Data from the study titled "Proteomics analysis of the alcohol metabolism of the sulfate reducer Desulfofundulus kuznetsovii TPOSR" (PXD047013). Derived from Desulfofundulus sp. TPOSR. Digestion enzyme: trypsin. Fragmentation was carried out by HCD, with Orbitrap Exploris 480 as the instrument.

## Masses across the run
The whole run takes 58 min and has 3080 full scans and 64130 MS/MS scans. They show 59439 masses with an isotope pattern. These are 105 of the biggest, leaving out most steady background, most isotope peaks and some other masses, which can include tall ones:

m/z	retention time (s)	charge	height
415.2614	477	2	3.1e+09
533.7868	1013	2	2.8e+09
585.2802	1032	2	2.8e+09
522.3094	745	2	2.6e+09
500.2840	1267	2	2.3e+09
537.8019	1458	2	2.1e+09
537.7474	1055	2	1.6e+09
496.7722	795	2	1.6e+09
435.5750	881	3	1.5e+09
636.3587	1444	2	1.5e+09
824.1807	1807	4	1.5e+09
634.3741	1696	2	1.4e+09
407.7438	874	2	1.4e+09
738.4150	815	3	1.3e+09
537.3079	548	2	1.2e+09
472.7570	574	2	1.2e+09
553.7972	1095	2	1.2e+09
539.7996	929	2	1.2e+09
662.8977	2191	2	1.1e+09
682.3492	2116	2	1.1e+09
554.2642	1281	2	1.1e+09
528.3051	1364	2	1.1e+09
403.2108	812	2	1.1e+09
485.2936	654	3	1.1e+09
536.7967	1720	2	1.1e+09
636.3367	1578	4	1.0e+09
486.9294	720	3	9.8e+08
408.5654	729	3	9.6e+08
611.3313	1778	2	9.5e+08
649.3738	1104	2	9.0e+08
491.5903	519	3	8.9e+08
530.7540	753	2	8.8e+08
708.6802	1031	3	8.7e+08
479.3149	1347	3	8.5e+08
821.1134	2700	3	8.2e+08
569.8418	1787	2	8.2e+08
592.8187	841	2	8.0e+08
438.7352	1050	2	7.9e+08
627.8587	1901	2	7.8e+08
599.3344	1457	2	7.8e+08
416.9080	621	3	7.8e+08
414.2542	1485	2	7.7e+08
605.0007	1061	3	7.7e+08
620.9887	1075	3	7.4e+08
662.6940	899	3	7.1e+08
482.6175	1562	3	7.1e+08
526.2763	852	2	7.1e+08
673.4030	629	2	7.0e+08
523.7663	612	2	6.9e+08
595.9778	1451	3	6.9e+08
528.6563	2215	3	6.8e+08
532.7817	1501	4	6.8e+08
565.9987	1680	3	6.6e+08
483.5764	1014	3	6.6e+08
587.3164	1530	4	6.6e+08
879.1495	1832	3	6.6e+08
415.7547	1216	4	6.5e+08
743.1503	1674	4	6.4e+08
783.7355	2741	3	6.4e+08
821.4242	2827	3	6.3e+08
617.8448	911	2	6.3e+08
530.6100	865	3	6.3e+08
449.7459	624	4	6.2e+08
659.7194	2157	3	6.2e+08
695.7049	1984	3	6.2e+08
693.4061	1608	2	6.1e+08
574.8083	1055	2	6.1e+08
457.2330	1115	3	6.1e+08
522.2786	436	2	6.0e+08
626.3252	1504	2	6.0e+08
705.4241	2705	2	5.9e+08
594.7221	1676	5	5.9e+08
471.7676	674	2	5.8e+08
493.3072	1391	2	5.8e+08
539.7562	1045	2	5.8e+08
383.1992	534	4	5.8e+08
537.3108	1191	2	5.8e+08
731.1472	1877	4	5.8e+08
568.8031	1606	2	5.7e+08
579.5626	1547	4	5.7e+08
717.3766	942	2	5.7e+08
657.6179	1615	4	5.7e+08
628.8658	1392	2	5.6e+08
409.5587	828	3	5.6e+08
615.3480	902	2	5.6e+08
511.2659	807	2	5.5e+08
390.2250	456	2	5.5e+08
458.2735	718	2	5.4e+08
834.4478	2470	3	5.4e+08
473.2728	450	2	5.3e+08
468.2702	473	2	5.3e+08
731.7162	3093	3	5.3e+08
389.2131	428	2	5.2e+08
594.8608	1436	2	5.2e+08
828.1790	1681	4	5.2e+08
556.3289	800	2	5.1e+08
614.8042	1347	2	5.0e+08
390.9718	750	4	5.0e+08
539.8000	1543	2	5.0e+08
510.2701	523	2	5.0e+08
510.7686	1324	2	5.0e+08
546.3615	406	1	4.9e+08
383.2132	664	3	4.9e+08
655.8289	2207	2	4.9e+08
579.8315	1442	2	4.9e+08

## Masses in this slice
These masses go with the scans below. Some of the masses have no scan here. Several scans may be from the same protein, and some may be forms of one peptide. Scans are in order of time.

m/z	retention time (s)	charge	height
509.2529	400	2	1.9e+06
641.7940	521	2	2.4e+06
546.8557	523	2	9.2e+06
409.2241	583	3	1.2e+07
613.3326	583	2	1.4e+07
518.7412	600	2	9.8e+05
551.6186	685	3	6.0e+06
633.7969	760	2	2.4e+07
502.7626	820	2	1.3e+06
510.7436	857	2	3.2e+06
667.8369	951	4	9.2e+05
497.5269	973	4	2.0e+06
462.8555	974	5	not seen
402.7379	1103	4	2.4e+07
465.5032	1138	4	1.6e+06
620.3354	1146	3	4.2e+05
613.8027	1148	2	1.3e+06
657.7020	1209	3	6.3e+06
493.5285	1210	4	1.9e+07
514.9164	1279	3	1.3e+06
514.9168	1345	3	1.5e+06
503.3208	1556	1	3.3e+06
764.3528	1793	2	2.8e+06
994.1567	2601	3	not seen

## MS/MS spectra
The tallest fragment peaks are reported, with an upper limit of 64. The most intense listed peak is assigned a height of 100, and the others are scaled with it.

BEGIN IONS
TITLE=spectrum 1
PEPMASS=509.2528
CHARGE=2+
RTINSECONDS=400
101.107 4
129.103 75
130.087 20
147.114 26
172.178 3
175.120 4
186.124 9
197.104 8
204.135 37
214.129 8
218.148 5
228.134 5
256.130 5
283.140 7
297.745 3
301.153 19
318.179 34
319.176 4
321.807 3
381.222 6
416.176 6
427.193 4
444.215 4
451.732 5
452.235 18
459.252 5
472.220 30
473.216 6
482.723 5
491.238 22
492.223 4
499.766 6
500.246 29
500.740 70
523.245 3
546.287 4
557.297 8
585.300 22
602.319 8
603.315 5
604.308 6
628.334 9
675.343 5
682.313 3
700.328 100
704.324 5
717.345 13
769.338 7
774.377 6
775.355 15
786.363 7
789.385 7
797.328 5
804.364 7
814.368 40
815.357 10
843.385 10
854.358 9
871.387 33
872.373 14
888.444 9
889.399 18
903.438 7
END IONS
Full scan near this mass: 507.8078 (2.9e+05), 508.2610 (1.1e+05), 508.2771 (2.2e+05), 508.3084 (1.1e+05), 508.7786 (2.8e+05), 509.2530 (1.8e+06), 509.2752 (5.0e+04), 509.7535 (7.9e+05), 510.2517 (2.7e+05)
Peptide call: GREELDNGK, 99%
Assignments: 147.114 y1, 204.135 y2, 318.179 y3, 546.287 y5, 675.343 y6, 804.364 y7, 214.129 b2, 472.220 b4, 585.300 b5, 700.328 b6, 814.368 b7, 871.387 b8, 129.103 y1-H2O, 130.087 y1-NH3, 186.124 y2-H2O, 301.153 y3-NH3, 416.176 y4-NH3, 786.363 y7-H2O, 197.104 b2-NH3, 682.313 b6-H2O, 797.328 b7-NH3, 854.358 b8-NH3, 427.193 b8-H2O^2, 500.246 precursor-H2O^2, 500.740 precursor-NH3^2, 101.107 imm. K

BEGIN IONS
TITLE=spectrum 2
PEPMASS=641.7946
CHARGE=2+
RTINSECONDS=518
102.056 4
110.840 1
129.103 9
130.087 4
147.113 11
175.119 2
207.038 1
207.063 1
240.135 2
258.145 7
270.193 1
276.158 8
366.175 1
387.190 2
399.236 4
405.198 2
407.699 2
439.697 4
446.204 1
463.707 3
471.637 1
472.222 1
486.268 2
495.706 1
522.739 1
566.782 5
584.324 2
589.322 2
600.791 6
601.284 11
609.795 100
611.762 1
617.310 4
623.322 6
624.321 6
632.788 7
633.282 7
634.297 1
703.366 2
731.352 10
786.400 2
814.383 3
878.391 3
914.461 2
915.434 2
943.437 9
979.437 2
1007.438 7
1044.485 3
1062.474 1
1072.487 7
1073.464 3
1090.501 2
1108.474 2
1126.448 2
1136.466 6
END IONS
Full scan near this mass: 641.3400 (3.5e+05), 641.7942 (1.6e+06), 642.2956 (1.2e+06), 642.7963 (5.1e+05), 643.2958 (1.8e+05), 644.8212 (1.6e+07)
Peptide call: RIESMNM[Oxidation]EEK, 99%
Assignments: 147.113 y1, 276.158 y2, 405.198 y3, 270.193 b2, 399.236 b3, 486.268 b4, 617.310 b5, 731.352 b6, 366.175 b6^2, 878.391 b7, 439.697 b7^2, 1007.438 b8, 1136.466 b9, 129.103 y1-H2O, 130.087 y1-NH3, 258.145 y2-H2O, 387.190 y3-H2O, 1062.474 y9-CH4SO, 1108.474 y9-H2O, 943.437 b8-CH4SO, 495.706 b8-NH3^2, 979.437 a8, 609.795 precursor-CH4SO^2, 632.788 precursor-H2O^2, 633.282 precursor-NH3^2, 102.056 imm. E

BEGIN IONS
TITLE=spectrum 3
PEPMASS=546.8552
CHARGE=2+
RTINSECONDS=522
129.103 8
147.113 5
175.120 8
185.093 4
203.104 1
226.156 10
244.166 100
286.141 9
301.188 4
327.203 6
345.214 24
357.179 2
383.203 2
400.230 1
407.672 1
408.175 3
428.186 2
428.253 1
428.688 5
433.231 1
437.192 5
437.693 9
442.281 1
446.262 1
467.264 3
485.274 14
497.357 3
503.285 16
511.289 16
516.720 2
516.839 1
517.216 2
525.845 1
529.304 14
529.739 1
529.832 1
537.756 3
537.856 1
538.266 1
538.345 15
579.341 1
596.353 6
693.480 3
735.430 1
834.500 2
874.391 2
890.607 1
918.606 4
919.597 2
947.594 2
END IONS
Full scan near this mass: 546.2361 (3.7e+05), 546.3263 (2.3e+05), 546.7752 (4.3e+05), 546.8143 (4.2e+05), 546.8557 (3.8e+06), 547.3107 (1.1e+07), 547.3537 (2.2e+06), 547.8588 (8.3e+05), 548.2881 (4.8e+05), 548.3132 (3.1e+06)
Peptide call: KLVRPVPQR, 90%
Assignments: 175.120 y1, 400.230 y3, 596.353 y5, 497.357 b4, 693.480 b6, 383.203 y3-NH3, 735.430 y6-NH3, 834.500 y7-NH3, 537.856 precursor-H2O^2, 538.345 precursor-NH3^2

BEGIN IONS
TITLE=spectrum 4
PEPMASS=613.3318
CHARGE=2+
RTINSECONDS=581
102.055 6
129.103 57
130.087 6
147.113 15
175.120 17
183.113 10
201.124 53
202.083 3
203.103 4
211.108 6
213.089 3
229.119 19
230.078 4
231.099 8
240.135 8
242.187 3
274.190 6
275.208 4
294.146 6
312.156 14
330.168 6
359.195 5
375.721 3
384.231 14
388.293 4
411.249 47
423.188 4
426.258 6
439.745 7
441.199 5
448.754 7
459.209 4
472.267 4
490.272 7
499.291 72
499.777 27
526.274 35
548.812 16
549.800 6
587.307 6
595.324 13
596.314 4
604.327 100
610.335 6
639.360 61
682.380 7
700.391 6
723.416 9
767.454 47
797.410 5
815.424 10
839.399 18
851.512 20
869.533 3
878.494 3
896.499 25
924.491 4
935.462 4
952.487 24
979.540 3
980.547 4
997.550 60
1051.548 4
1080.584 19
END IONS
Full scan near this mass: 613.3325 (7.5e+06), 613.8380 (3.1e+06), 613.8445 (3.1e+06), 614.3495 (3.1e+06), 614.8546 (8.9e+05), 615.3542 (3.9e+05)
Peptide call: EVTEKIS[Formyl]HVR, 90%
Assignments: 175.120 y1, 274.190 y2, 411.249 y3, 526.274 y4, 639.360 y5, 767.454 y6, 384.231 y6^2, 896.499 y7, 448.754 y7^2, 997.550 y8, 548.812 y9^2, 229.119 b2, 330.168 b3, 459.209 b4, 587.307 b5, 700.391 b6, 815.424 b7, 952.487 b8, 1051.548 b9, 375.721 y6-NH3^2, 878.494 y7-H2O, 439.745 y7-H2O^2, 979.540 y8-H2O, 490.272 y8-H2O^2, 211.108 b2-H2O, 312.156 b3-H2O, 441.199 b4-H2O, 682.380 b6-H2O, 797.410 b7-H2O, 102.055 a1, 201.124 a2, 604.327 precursor-H2O^2, 203.103 int(TE-CO), 213.089 int(TE-H2O), 231.099 int(TE), 242.187 int(KI), 359.195 int(TEK)

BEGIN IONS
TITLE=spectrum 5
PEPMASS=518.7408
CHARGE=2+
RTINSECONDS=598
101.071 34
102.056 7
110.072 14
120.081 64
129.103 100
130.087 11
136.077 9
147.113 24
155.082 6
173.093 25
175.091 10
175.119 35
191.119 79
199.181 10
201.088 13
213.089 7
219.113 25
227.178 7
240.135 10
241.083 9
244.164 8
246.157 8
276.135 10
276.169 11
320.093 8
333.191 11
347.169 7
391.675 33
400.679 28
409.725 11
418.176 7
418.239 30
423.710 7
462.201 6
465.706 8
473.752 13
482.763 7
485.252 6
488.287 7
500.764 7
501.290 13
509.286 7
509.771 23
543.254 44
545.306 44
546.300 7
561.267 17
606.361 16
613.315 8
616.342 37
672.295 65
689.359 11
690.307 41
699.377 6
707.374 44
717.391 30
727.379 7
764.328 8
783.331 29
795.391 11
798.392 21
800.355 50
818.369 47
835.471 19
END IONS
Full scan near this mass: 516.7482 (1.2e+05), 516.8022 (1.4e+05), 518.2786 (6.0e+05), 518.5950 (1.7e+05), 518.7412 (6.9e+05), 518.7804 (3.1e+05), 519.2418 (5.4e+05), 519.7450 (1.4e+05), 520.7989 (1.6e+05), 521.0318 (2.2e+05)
Peptide call: GDM[Oxidation]TAGEIAR, 90%
Assignments: 175.119 y1, 246.157 y2, 488.287 y4, 545.306 y5, 616.342 y6, 717.391 y7, 320.093 b3, 699.377 y7-H2O, 423.710 y8-H2O^2, 102.056 imm. E

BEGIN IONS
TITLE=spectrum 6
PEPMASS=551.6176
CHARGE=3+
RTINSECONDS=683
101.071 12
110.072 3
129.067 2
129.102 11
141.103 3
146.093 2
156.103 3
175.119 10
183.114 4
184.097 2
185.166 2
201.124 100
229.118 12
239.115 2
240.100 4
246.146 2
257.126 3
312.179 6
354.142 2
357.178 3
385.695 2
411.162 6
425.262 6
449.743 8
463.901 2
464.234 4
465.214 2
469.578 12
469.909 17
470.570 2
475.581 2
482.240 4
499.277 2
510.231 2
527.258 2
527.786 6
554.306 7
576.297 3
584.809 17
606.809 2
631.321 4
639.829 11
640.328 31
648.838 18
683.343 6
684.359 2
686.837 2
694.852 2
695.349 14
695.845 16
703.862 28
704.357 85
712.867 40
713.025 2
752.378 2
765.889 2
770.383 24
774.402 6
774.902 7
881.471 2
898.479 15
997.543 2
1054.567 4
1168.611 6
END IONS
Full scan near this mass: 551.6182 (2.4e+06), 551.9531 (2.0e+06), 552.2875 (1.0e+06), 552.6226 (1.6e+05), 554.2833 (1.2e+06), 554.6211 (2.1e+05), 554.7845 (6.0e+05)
Peptide call: DIQQNGVKSEELHR, 99%
Assignments: 175.119 y1, 312.179 y2, 425.262 y3, 554.306 y4, 683.343 y5, 770.383 y6, 385.695 y6^2, 898.479 y7, 449.743 y7^2, 997.543 y8, 499.277 y8^2, 1054.567 y9, 527.786 y9^2, 1168.611 y10, 584.809 y10^2, 648.838 y11^2, 712.867 y12^2, 475.581 y12^3, 229.118 b2, 357.178 b3, 752.378 y6-H2O, 576.297 y10-NH3^2, 639.829 y11-H2O^2, 640.328 y11-NH3^2, 703.862 y12-H2O^2, 704.357 y12-NH3^2, 201.124 a2, 257.126 int(QQ), 101.071 imm. Q, 110.072 imm. H

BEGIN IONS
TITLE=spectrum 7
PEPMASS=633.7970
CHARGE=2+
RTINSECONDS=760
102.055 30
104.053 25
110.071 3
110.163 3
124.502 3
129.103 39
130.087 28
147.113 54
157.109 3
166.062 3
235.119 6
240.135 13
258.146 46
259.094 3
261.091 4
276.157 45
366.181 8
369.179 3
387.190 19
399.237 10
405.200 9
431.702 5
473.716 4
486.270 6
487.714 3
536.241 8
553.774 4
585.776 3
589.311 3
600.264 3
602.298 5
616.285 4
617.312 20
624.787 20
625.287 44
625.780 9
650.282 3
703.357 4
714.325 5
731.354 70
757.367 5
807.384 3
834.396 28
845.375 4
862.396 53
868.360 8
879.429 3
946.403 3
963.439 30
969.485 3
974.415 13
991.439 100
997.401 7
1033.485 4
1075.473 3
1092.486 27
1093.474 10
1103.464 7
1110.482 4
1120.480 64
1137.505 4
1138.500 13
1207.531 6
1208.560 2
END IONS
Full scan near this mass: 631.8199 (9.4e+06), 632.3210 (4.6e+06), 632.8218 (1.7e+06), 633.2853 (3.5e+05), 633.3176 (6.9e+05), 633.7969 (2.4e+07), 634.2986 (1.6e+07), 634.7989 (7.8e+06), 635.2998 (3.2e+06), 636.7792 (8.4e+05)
Relative to scan 2, the neutral mass is about 16.00 Da lighter. Shared peaks include that scan's b3, b4, b5, b6, b6^2, y1, y2 and y3. Moved by the same mass, divided by the ion's charge: that scan's b7 to 862.396, b7^2 to 431.702, b8 to 991.439, b9 to 1120.480.
Peptide call: RIESMNMEEK, 99%
Assignments: 147.113 y1, 276.157 y2, 405.200 y3, 536.241 y4, 650.282 y5, 868.360 y7, 997.401 y8, 1110.482 y9, 399.237 b3, 486.270 b4, 617.312 b5, 731.354 b6, 366.181 b6^2, 862.396 b7, 431.702 b7^2, 991.439 b8, 1120.480 b9, 129.103 y1-H2O, 130.087 y1-NH3, 258.146 y2-H2O, 387.190 y3-H2O, 714.325 b6-NH3, 845.375 b7-NH3, 974.415 b8-NH3, 487.714 b8-NH3^2, 1103.464 b9-NH3, 589.311 a5, 703.357 a6, 834.396 a7, 963.439 a8, 1092.486 a9, 624.787 precursor-H2O^2, 625.287 precursor-NH3^2, 259.094 int(EE), 261.091 int(ME), 102.055 imm. E, 104.053 imm. M

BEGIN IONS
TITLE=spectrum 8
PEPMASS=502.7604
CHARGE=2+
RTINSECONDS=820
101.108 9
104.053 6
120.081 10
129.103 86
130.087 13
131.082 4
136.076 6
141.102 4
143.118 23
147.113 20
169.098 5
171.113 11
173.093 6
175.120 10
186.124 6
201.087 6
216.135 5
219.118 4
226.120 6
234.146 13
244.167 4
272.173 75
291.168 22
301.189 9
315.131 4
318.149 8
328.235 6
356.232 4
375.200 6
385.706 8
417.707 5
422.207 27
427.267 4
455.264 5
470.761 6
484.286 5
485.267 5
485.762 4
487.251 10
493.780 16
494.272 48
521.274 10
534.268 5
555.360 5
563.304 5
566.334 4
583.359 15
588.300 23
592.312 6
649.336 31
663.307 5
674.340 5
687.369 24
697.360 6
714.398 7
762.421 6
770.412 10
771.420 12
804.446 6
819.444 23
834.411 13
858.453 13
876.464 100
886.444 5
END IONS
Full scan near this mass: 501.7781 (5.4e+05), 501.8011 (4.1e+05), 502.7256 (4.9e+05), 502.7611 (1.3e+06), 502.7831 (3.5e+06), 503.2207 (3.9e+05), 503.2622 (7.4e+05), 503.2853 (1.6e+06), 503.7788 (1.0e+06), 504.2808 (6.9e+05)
Peptide call: unknown

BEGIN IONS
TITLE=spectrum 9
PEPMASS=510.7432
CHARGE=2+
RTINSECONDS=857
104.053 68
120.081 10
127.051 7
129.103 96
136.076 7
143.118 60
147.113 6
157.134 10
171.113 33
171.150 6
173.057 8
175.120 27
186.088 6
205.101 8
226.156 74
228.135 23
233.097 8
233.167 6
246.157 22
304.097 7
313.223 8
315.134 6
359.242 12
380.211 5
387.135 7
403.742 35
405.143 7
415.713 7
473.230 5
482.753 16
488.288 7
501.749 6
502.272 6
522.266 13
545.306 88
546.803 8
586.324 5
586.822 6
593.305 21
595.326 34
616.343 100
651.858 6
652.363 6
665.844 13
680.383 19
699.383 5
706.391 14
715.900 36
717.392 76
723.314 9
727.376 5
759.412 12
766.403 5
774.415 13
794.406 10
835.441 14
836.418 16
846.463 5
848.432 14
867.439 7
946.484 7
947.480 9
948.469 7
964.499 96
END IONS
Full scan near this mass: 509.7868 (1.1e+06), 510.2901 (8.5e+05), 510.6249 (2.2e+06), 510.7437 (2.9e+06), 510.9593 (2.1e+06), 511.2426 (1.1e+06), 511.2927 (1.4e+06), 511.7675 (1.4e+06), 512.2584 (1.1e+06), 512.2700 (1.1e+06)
Compared with scan 5, this peptide measures about 16.00 Da lighter. The peaks in common include that scan's y1, y2, y4, y5, y6 and y7. Shifted by that mass: that scan's b3 to 304.097.
Peptide call: GDMTAGEIAR, 99%
Assignments: 175.120 y1, 246.157 y2, 359.242 y3, 488.288 y4, 545.306 y5, 616.343 y6, 717.392 y7, 848.432 y8, 173.057 b2, 304.097 b3, 405.143 b4, 699.383 y7-H2O, 415.713 y8-H2O^2, 473.230 y9-H2O^2, 387.135 b4-H2O, 104.053 imm. M

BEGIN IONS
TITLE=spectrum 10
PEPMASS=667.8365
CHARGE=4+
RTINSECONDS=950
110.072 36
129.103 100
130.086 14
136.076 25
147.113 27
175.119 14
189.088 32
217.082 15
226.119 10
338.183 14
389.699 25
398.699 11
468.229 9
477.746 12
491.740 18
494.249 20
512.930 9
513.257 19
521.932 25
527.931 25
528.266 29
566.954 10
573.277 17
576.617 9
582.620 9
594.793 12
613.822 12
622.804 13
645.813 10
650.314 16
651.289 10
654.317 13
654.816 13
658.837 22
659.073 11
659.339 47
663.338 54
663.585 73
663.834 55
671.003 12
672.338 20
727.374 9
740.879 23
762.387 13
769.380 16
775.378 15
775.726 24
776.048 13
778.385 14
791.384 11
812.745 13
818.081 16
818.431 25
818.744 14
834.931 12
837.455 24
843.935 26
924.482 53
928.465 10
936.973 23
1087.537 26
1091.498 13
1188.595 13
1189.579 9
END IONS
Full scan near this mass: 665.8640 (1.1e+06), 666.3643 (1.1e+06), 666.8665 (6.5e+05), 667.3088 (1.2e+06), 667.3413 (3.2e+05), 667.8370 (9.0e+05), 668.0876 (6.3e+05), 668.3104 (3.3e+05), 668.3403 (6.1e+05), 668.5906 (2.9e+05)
Peptide call: SEKGEKHWYVVHTYSGYENKVK, 99%
Assignments: 147.113 y1, 837.455 y7, 924.482 y8, 1087.537 y9, 1188.595 y10, 594.793 y10^2, 663.338 y11^2, 762.387 y13^2, 843.935 y14^2, 936.973 y15^2, 775.378 y19^3, 818.081 y20^3, 217.082 b2, 659.339 b6, 398.699 b7^2, 491.740 b8^2, 573.277 b9^2, 622.804 b10^2, 672.338 b11^2, 740.879 b12^2, 494.249 b12^3, 791.384 b13^2, 527.931 b13^3, 129.103 y1-H2O, 130.086 y1-NH3, 654.317 y11-H2O^2, 654.816 y11-NH3^2, 834.931 y14-H2O^2, 928.465 y15-NH3^2, 778.385 b7-H2O, 389.699 b7-H2O^2, 663.834 b11-NH3^2, 189.088 a2, 663.585 precursor-NH3^4, 338.183 int(VHT), 110.072 imm. H, 136.076 imm. Y, 528.266 b13^3 isotope

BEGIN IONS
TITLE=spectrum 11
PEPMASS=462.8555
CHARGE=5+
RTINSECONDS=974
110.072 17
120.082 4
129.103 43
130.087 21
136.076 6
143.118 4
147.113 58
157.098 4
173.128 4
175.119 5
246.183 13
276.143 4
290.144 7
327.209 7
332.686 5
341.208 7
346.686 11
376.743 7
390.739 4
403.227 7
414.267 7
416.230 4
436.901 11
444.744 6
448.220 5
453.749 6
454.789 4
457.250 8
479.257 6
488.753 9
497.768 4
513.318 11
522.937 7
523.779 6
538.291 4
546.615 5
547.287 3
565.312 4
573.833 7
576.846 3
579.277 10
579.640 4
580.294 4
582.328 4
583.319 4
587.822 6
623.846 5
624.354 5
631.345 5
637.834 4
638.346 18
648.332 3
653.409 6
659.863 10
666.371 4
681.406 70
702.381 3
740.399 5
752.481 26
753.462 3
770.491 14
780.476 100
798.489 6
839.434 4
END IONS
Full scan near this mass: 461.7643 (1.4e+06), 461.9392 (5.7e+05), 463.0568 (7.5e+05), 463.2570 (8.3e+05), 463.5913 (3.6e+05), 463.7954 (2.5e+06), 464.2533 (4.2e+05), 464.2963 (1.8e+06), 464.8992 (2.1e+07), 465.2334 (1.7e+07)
Peptide call: NRGNHIITSAVEHHAVLNTVK, 99%
Assignments: 147.113 y1, 246.183 y2, 623.846 y11^2, 579.277 b5, 290.144 b5^2, 346.686 b6^2, 403.227 b7^2, 453.749 b8^2, 522.937 b14^3, 546.615 b15^3, 579.640 b16^3, 129.103 y1-H2O, 130.087 y1-NH3, 565.312 y10-H2O^2, 444.744 b8-H2O^2, 488.753 b9-NH3^2, 523.779 b10-H2O^2, 637.834 b12-H2O^2, 110.072 imm. H, 624.354 y11^2 isotope

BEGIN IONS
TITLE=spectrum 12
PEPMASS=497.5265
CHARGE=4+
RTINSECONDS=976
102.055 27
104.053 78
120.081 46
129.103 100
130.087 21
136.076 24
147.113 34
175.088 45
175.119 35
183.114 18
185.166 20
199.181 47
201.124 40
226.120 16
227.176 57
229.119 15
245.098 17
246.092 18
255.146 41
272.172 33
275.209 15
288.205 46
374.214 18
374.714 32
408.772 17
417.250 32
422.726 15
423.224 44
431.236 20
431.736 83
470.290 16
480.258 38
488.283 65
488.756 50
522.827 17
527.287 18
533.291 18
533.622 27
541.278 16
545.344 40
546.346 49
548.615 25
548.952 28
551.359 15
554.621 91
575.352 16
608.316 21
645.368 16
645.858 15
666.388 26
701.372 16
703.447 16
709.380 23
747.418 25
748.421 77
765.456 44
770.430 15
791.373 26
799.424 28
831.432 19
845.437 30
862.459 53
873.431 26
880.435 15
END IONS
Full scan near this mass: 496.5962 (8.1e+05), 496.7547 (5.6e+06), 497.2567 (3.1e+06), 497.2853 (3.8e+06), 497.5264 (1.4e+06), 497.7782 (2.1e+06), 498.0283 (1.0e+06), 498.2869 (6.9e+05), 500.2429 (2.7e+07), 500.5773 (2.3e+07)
Peptide call: ILVPM[Oxidation]EDEVEIKDGKKK, 99%
Assignments: 147.113 y1, 275.209 y2, 575.352 y5, 703.447 y6, 408.772 y7^2, 522.827 y9^2, 709.380 y12^2, 831.432 y14^2, 554.621 y14^3, 227.176 b2, 129.103 y1-H2O, 130.087 y1-NH3, 799.424 y14-CH4SO^2, 199.181 a2, 102.055 imm. E, 104.053 imm. M

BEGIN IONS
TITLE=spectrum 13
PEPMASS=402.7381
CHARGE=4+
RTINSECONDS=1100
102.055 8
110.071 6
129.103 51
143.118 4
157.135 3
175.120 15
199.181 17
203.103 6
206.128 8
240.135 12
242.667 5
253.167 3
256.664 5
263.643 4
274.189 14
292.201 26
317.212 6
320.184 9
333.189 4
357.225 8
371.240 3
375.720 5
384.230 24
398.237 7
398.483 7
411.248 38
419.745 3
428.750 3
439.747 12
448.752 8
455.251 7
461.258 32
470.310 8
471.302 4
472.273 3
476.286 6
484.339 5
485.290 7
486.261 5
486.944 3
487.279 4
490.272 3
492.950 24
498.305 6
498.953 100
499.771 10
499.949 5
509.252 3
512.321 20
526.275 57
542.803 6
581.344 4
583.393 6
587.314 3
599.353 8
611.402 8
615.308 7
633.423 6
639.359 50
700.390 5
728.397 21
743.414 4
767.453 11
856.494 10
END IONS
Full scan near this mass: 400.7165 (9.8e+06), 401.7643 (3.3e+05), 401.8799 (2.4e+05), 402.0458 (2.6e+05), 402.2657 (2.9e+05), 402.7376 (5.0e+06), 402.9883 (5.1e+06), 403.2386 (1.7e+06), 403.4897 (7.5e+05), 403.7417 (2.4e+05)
Compared with scan 4, this peptide measures about 382.27 Da heavier. Recurring here: that scan's y1, y2, y3, y4, y5, y6, y6^2 and y7^2.
Peptide call: LIREVTEKIS[Formyl]HVR, 90%
Assignments: 175.120 y1, 274.189 y2, 411.248 y3, 206.128 y3^2, 526.275 y4, 263.643 y4^2, 639.359 y5, 320.184 y5^2, 767.453 y6, 384.230 y6^2, 448.752 y7^2, 333.189 y8^3, 461.258 y11^3, 498.953 y12^3, 512.321 b4, 256.664 b4^2, 485.290 b8^2, 599.353 b10^2, 509.252 y4-NH3, 375.720 y6-NH3^2, 439.747 y7-H2O^2, 490.272 y8-H2O^2, 476.286 b8-H2O^2, 199.181 a2, 398.237 precursor-H2O^4, 398.483 precursor-NH3^4, 486.261 int(EKIS[Formyl]), 498.305 int(IREV), 102.055 imm. E, 110.071 imm. H

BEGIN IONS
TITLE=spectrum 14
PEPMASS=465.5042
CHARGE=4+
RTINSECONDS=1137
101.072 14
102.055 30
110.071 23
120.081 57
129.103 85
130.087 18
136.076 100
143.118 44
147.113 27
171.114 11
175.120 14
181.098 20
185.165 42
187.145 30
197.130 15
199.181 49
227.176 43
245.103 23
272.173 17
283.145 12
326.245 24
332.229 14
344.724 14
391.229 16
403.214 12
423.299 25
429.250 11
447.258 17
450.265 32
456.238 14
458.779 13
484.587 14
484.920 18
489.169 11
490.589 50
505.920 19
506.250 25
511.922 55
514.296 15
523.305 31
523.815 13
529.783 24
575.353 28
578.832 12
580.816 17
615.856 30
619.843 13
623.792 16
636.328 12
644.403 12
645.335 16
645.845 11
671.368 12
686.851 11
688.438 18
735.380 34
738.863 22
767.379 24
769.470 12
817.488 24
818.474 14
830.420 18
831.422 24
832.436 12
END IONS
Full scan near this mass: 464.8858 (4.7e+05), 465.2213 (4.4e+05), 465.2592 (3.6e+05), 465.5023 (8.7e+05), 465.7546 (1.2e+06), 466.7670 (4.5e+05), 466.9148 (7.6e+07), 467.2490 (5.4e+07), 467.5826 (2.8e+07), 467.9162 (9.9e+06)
Compared with scan 12, the neutral mass is about 128.09 Da lighter. Shared peaks include that scan's b2 and y1. Shifted by that mass, divided by the ion's charge: scan 12's y5 to 447.258 (y4 here), y6 to 575.353 (y5 here), y7^2 to 344.724 (y6^2 here), y9^2 to 458.779 (y8^2 here), y12^2 to 645.335 (y11^2 here).
Peptide call: ILVPM[Oxidation]EDEVEIKDGKK, 99%
Assignments: 147.113 y1, 332.229 y3, 447.258 y4, 575.353 y5, 688.438 y6, 344.724 y6^2, 817.488 y7, 458.779 y8^2, 523.305 y9^2, 580.816 y10^2, 645.335 y11^2, 767.379 y13^2, 511.922 y13^3, 227.176 b2, 326.245 b3, 423.299 b4, 129.103 y1-H2O, 130.087 y1-NH3, 429.250 y4-H2O, 450.265 y8-NH3^2, 514.296 y9-H2O^2, 636.328 y11-H2O^2, 735.380 y13-CH4SO^2, 199.181 a2, 489.169 int(PM[Oxidation]ED), 102.055 imm. E

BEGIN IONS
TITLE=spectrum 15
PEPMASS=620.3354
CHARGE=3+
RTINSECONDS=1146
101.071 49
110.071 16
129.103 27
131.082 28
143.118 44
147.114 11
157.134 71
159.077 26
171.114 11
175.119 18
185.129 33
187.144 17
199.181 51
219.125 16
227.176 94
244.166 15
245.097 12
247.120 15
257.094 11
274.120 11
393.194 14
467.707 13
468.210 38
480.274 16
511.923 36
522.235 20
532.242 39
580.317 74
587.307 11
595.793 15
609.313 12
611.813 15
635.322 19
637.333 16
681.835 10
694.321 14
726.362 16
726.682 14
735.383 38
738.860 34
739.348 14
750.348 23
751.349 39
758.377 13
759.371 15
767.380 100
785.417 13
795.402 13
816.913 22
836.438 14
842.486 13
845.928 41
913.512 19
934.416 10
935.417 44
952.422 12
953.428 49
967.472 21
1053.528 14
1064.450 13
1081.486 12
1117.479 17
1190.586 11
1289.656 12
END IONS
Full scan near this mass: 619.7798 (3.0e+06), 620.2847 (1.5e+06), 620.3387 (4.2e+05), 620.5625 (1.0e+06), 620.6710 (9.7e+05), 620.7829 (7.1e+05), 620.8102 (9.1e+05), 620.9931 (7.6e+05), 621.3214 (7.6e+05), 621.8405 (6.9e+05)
The same neutral mass as scan 14, in a different charge state and at about the same time. Shared peaks include scan 14's b2, y1, y13^2 and y13^3.
Peptide call: ILVPM[Oxidation]EDEVEIKDGKK, 90%
Assignments: 147.114 y1, 1289.656 y11, 767.380 y13^2, 511.923 y13^3, 816.913 y14^2, 227.176 b2, 129.103 y1-H2O, 735.383 y13-CH4SO^2, 758.377 y13-H2O^2, 199.181 a2

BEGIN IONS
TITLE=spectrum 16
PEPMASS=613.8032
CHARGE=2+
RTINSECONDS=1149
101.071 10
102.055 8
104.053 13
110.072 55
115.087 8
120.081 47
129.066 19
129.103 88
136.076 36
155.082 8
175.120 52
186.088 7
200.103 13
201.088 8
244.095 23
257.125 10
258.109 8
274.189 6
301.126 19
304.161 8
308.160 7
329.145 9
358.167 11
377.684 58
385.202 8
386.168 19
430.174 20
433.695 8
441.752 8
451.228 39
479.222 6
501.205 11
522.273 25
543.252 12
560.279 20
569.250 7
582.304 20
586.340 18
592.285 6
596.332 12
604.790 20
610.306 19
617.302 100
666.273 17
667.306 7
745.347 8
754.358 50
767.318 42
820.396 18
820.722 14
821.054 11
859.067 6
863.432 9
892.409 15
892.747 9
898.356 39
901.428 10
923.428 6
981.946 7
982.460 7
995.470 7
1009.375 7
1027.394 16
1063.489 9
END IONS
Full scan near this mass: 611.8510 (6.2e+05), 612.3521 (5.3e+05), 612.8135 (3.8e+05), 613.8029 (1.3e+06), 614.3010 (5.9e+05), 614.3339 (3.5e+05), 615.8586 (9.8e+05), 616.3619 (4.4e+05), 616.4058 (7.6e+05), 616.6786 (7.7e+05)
Peptide call: [Gln->pyro-Glu]-QTLFHGGAQER, 99%
Assignments: 175.120 y1, 304.161 y2, 560.279 y5, 617.302 y6, 754.358 y7, 377.684 y7^2, 901.428 y8, 610.306 b5, 923.428 b9, 543.252 y5-NH3, 308.160 b3-H2O, 592.285 b5-H2O, 582.304 a5, 604.790 precursor-H2O^2, 186.088 int(GGA), 257.125 int(GAQ), 329.145 int(AQE), 386.168 int(GAQE), 101.071 imm. Q, 102.055 imm. E, 110.072 imm. H, 120.081 imm. F

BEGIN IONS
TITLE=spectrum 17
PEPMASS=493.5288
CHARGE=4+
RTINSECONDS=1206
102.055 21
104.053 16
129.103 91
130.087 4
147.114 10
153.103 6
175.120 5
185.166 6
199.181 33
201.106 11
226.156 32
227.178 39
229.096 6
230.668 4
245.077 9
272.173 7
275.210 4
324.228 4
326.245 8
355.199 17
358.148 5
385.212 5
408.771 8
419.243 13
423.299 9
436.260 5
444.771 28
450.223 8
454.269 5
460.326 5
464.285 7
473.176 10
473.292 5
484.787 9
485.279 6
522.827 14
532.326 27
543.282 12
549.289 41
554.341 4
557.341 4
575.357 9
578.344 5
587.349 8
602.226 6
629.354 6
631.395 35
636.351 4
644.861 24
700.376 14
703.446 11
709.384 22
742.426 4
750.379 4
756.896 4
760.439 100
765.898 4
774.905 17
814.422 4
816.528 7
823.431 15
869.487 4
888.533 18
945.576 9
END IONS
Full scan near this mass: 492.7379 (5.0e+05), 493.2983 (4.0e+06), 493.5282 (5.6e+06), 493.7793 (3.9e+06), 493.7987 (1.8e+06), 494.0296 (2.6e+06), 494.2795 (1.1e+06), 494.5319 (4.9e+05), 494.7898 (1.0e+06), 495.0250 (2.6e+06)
Relative to scan 12, the neutral mass is about 15.99 Da lighter. Shared peaks include that scan's b2, y1, y2, y5, y6, y7^2, y9^2 and y12^2. Shifted by that mass, divided by the ion's charge: scan 12's y14^2 to 823.431, y14^3 to 549.289.
Peptide call: ILVPMEDEVEIKDGKKK, 99%
Assignments: 147.114 y1, 275.210 y2, 460.326 y4, 230.668 y4^2, 575.357 y5, 703.446 y6, 816.528 y7, 408.771 y7^2, 945.576 y8, 473.292 y8^2, 522.827 y9^2, 587.349 y10^2, 644.861 y11^2, 709.384 y12^2, 774.905 y13^2, 823.431 y14^2, 549.289 y14^3, 227.178 b2, 326.245 b3, 423.299 b4, 554.341 b5, 129.103 y1-H2O, 130.087 y1-NH3, 557.341 y5-H2O, 464.285 y8-H2O^2, 578.344 y10-H2O^2, 636.351 y11-NH3^2, 700.376 y12-H2O^2, 765.898 y13-H2O^2, 814.422 y14-H2O^2, 199.181 a2, 245.077 int(ED), 358.148 int(PME), 473.176 int(PMED), 102.055 imm. E, 104.053 imm. M

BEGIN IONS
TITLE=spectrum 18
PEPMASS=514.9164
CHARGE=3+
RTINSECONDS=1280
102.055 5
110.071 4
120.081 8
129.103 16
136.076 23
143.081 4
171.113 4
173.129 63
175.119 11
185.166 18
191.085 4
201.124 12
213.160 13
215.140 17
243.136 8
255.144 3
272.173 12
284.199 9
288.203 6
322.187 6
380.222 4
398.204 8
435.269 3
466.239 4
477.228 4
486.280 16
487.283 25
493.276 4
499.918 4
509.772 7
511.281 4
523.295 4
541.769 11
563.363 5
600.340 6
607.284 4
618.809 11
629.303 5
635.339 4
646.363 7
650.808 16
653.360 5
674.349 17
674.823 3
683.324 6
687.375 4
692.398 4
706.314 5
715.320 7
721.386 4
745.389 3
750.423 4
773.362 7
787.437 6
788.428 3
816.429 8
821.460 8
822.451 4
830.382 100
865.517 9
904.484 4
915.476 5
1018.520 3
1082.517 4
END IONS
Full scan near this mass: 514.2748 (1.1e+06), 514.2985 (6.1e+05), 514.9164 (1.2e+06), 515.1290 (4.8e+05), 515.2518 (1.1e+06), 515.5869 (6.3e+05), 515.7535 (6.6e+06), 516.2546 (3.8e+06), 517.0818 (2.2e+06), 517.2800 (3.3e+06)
Peptide call: IESMNM[Oxidation]EEKIFR, 98%
Assignments: 175.119 y1, 322.187 y2, 435.269 y3, 563.363 y4, 692.398 y5, 821.460 y6, 1082.517 y8, 541.769 y8^2, 607.284 y9^2, 650.808 y10^2, 715.320 y11^2, 243.136 b2, 904.484 y7-CH4SO, 509.772 y8-CH4SO^2, 683.324 y11-CH4SO^2, 706.314 y11-H2O^2, 215.140 a2, 102.055 imm. E, 120.081 imm. F

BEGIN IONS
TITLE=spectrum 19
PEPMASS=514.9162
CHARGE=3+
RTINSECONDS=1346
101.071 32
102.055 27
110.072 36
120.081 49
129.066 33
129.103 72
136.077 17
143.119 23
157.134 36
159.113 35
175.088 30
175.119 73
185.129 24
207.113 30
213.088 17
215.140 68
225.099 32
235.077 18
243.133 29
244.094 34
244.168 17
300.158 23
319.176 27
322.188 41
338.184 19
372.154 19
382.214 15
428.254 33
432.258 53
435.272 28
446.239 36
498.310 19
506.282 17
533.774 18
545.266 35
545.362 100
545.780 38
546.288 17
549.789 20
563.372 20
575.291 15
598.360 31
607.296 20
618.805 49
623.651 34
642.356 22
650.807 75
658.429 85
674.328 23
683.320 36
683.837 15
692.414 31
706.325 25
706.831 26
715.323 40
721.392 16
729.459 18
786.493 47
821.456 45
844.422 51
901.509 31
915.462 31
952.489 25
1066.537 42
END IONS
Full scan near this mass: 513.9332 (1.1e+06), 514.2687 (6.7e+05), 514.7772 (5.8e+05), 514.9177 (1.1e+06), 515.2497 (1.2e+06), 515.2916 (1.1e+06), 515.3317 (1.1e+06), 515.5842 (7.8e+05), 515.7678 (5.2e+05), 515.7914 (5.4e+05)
Same precursor as scan 18. A modification may sit on another residue here, which would move the fragments between the two sites. The peaks in common include scan 18's y2, y3, y4, y5, y6, y9^2, y10^2 and y11^2.
Peptide call: IESM[Oxidation]NMEEKIFR, 99%
Assignments: 175.119 y1, 322.188 y2, 435.272 y3, 563.372 y4, 692.414 y5, 821.456 y6, 952.489 y7, 1066.537 y8, 533.774 y8^2, 607.296 y9^2, 650.807 y10^2, 715.323 y11^2, 243.133 b2, 575.291 y9-CH4SO^2, 618.805 y10-CH4SO^2, 706.325 y11-H2O^2, 215.140 a2, 102.055 imm. E, 120.081 imm. F, 706.831 y11-H2O^2 isotope

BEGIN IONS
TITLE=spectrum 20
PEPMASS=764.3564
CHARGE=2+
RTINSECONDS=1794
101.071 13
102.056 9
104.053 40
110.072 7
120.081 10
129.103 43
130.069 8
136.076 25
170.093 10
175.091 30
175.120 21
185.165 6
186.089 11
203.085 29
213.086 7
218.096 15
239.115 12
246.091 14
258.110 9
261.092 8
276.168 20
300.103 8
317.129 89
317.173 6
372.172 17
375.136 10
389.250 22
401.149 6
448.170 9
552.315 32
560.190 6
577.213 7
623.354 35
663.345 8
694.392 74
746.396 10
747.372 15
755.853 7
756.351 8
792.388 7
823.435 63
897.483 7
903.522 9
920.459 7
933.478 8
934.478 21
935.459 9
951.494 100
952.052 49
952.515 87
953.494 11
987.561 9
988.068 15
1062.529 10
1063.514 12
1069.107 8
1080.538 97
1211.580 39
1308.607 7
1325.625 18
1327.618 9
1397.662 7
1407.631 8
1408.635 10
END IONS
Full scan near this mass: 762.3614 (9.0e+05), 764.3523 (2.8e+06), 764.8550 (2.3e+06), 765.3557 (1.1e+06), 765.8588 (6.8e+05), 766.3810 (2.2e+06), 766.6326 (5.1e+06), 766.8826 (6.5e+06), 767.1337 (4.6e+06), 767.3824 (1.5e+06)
Peptide call: MANMEQEAAYLTR, 99%
Assignments: 175.120 y1, 276.168 y2, 389.250 y3, 552.315 y4, 623.354 y5, 694.392 y6, 823.435 y7, 951.494 y8, 1080.538 y9, 1211.580 y10, 1325.625 y11, 203.085 b2, 317.129 b3, 448.170 b4, 577.213 b5, 933.478 y8-H2O, 1062.529 y9-H2O, 1063.514 y9-NH3, 1308.607 y11-NH3, 300.103 b3-NH3, 560.190 b5-NH3, 175.091 a2, 186.089 int(AN), 218.096 int(NM-CO), 246.091 int(NM), 258.110 int(EQ), 261.092 int(ME), 375.136 int(NME), 101.071 imm. Q, 102.056 imm. E, 104.053 imm. M, 136.076 imm. Y

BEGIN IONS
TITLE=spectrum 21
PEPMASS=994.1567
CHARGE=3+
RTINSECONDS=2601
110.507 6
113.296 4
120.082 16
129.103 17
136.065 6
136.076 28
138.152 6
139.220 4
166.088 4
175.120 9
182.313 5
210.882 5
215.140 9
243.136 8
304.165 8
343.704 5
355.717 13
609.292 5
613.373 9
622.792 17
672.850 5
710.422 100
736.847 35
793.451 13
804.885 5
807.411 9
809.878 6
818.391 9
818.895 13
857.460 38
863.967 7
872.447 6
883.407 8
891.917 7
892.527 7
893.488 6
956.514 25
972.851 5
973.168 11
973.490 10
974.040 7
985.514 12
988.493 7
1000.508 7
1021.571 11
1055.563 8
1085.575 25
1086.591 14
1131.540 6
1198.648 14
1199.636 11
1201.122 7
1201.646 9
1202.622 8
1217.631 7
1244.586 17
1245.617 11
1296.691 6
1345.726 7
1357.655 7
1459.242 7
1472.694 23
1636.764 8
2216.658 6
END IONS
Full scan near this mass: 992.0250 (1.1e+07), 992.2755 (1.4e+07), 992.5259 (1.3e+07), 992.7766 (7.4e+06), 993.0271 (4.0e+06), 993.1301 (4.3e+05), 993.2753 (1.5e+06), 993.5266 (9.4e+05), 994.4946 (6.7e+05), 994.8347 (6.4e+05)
Peptide call: unknown

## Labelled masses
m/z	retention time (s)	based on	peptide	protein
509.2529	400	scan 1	GREELDNGK	Transcriptional regulator, ArsR family (A0A1M6GSE6)
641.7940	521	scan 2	RIESMNM[Oxidation]EEK	nusG
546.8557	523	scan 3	KLVRPVPQR	Predicted Zn-dependent peptidase (A0A1M6B6A6)
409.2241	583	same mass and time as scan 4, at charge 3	EVTEKIS[Formyl]HVR	iscS
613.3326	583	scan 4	EVTEKIS[Formyl]HVR	iscS
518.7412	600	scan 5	GDM[Oxidation]TAGEIAR	Transcriptional regulator, ArsR family (A0A1M6GSE6)
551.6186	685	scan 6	DIQQNGVKSEELHR	Predicted Zn-dependent peptidase (A0A1M6B6A6)
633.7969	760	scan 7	RIESMNMEEK	nusG
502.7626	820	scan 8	unknown	-
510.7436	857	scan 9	GDMTAGEIAR	Transcriptional regulator, ArsR family (A0A1M6GSE6)
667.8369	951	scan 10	SEKGEKHWYVVHTYSGYENKVK	nusG
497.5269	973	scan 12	ILVPM[Oxidation]EDEVEIKDGKKK	nusG
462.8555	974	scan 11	NRGNHIITSAVEHHAVLNTVK	iscS
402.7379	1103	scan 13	LIREVTEKIS[Formyl]HVR	iscS
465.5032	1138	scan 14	ILVPM[Oxidation]EDEVEIKDGKK	nusG
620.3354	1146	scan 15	ILVPM[Oxidation]EDEVEIKDGKK	nusG
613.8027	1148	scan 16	[Gln->pyro-Glu]-QTLFHGGAQER	iscS
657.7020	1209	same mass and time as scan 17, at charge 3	ILVPMEDEVEIKDGKKK	nusG
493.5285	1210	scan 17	ILVPMEDEVEIKDGKKK	nusG
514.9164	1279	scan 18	IESMNM[Oxidation]EEKIFR	nusG
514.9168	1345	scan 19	IESM[Oxidation]NMEEKIFR	nusG
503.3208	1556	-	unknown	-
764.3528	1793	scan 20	MANMEQEAAYLTR	iscS
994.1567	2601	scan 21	unknown	-

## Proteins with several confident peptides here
- Scans 1, 5 and 9: 2 peptides of Transcriptional regulator, ArsR family (SAMN02745219_01814, A0A1M6GSE6, Desulfofundulus thermosubterraneus). These scans cover residues 25-34 and 96-104 of its 104 residues.
- Scans 2, 7, 10, 12, 14, 15, 17, 18 and 19: 5 peptides of Transcription termination/antitermination protein NusG (nusG, A0A1M6LZQ8, Desulfofundulus thermosubterraneus). These scans cover residues 2-23 and 29-58 of its 178 residues.
- Scans 3 and 6: 2 peptides of Predicted Zn-dependent peptidase (SAMN02745219_00318, A0A1M6B6A6, Desulfofundulus thermosubterraneus). These scans cover residues 216-224 and 321-334 of its 421 residues.
- Scans 4, 11, 13, 16 and 20: 5 peptides of Cysteine desulfurase IscS (iscS, A0A1M6IDC8, Desulfofundulus thermosubterraneus). These scans cover residues 89-109, 223-233, 256-268 and 273-285 of its 408 residues.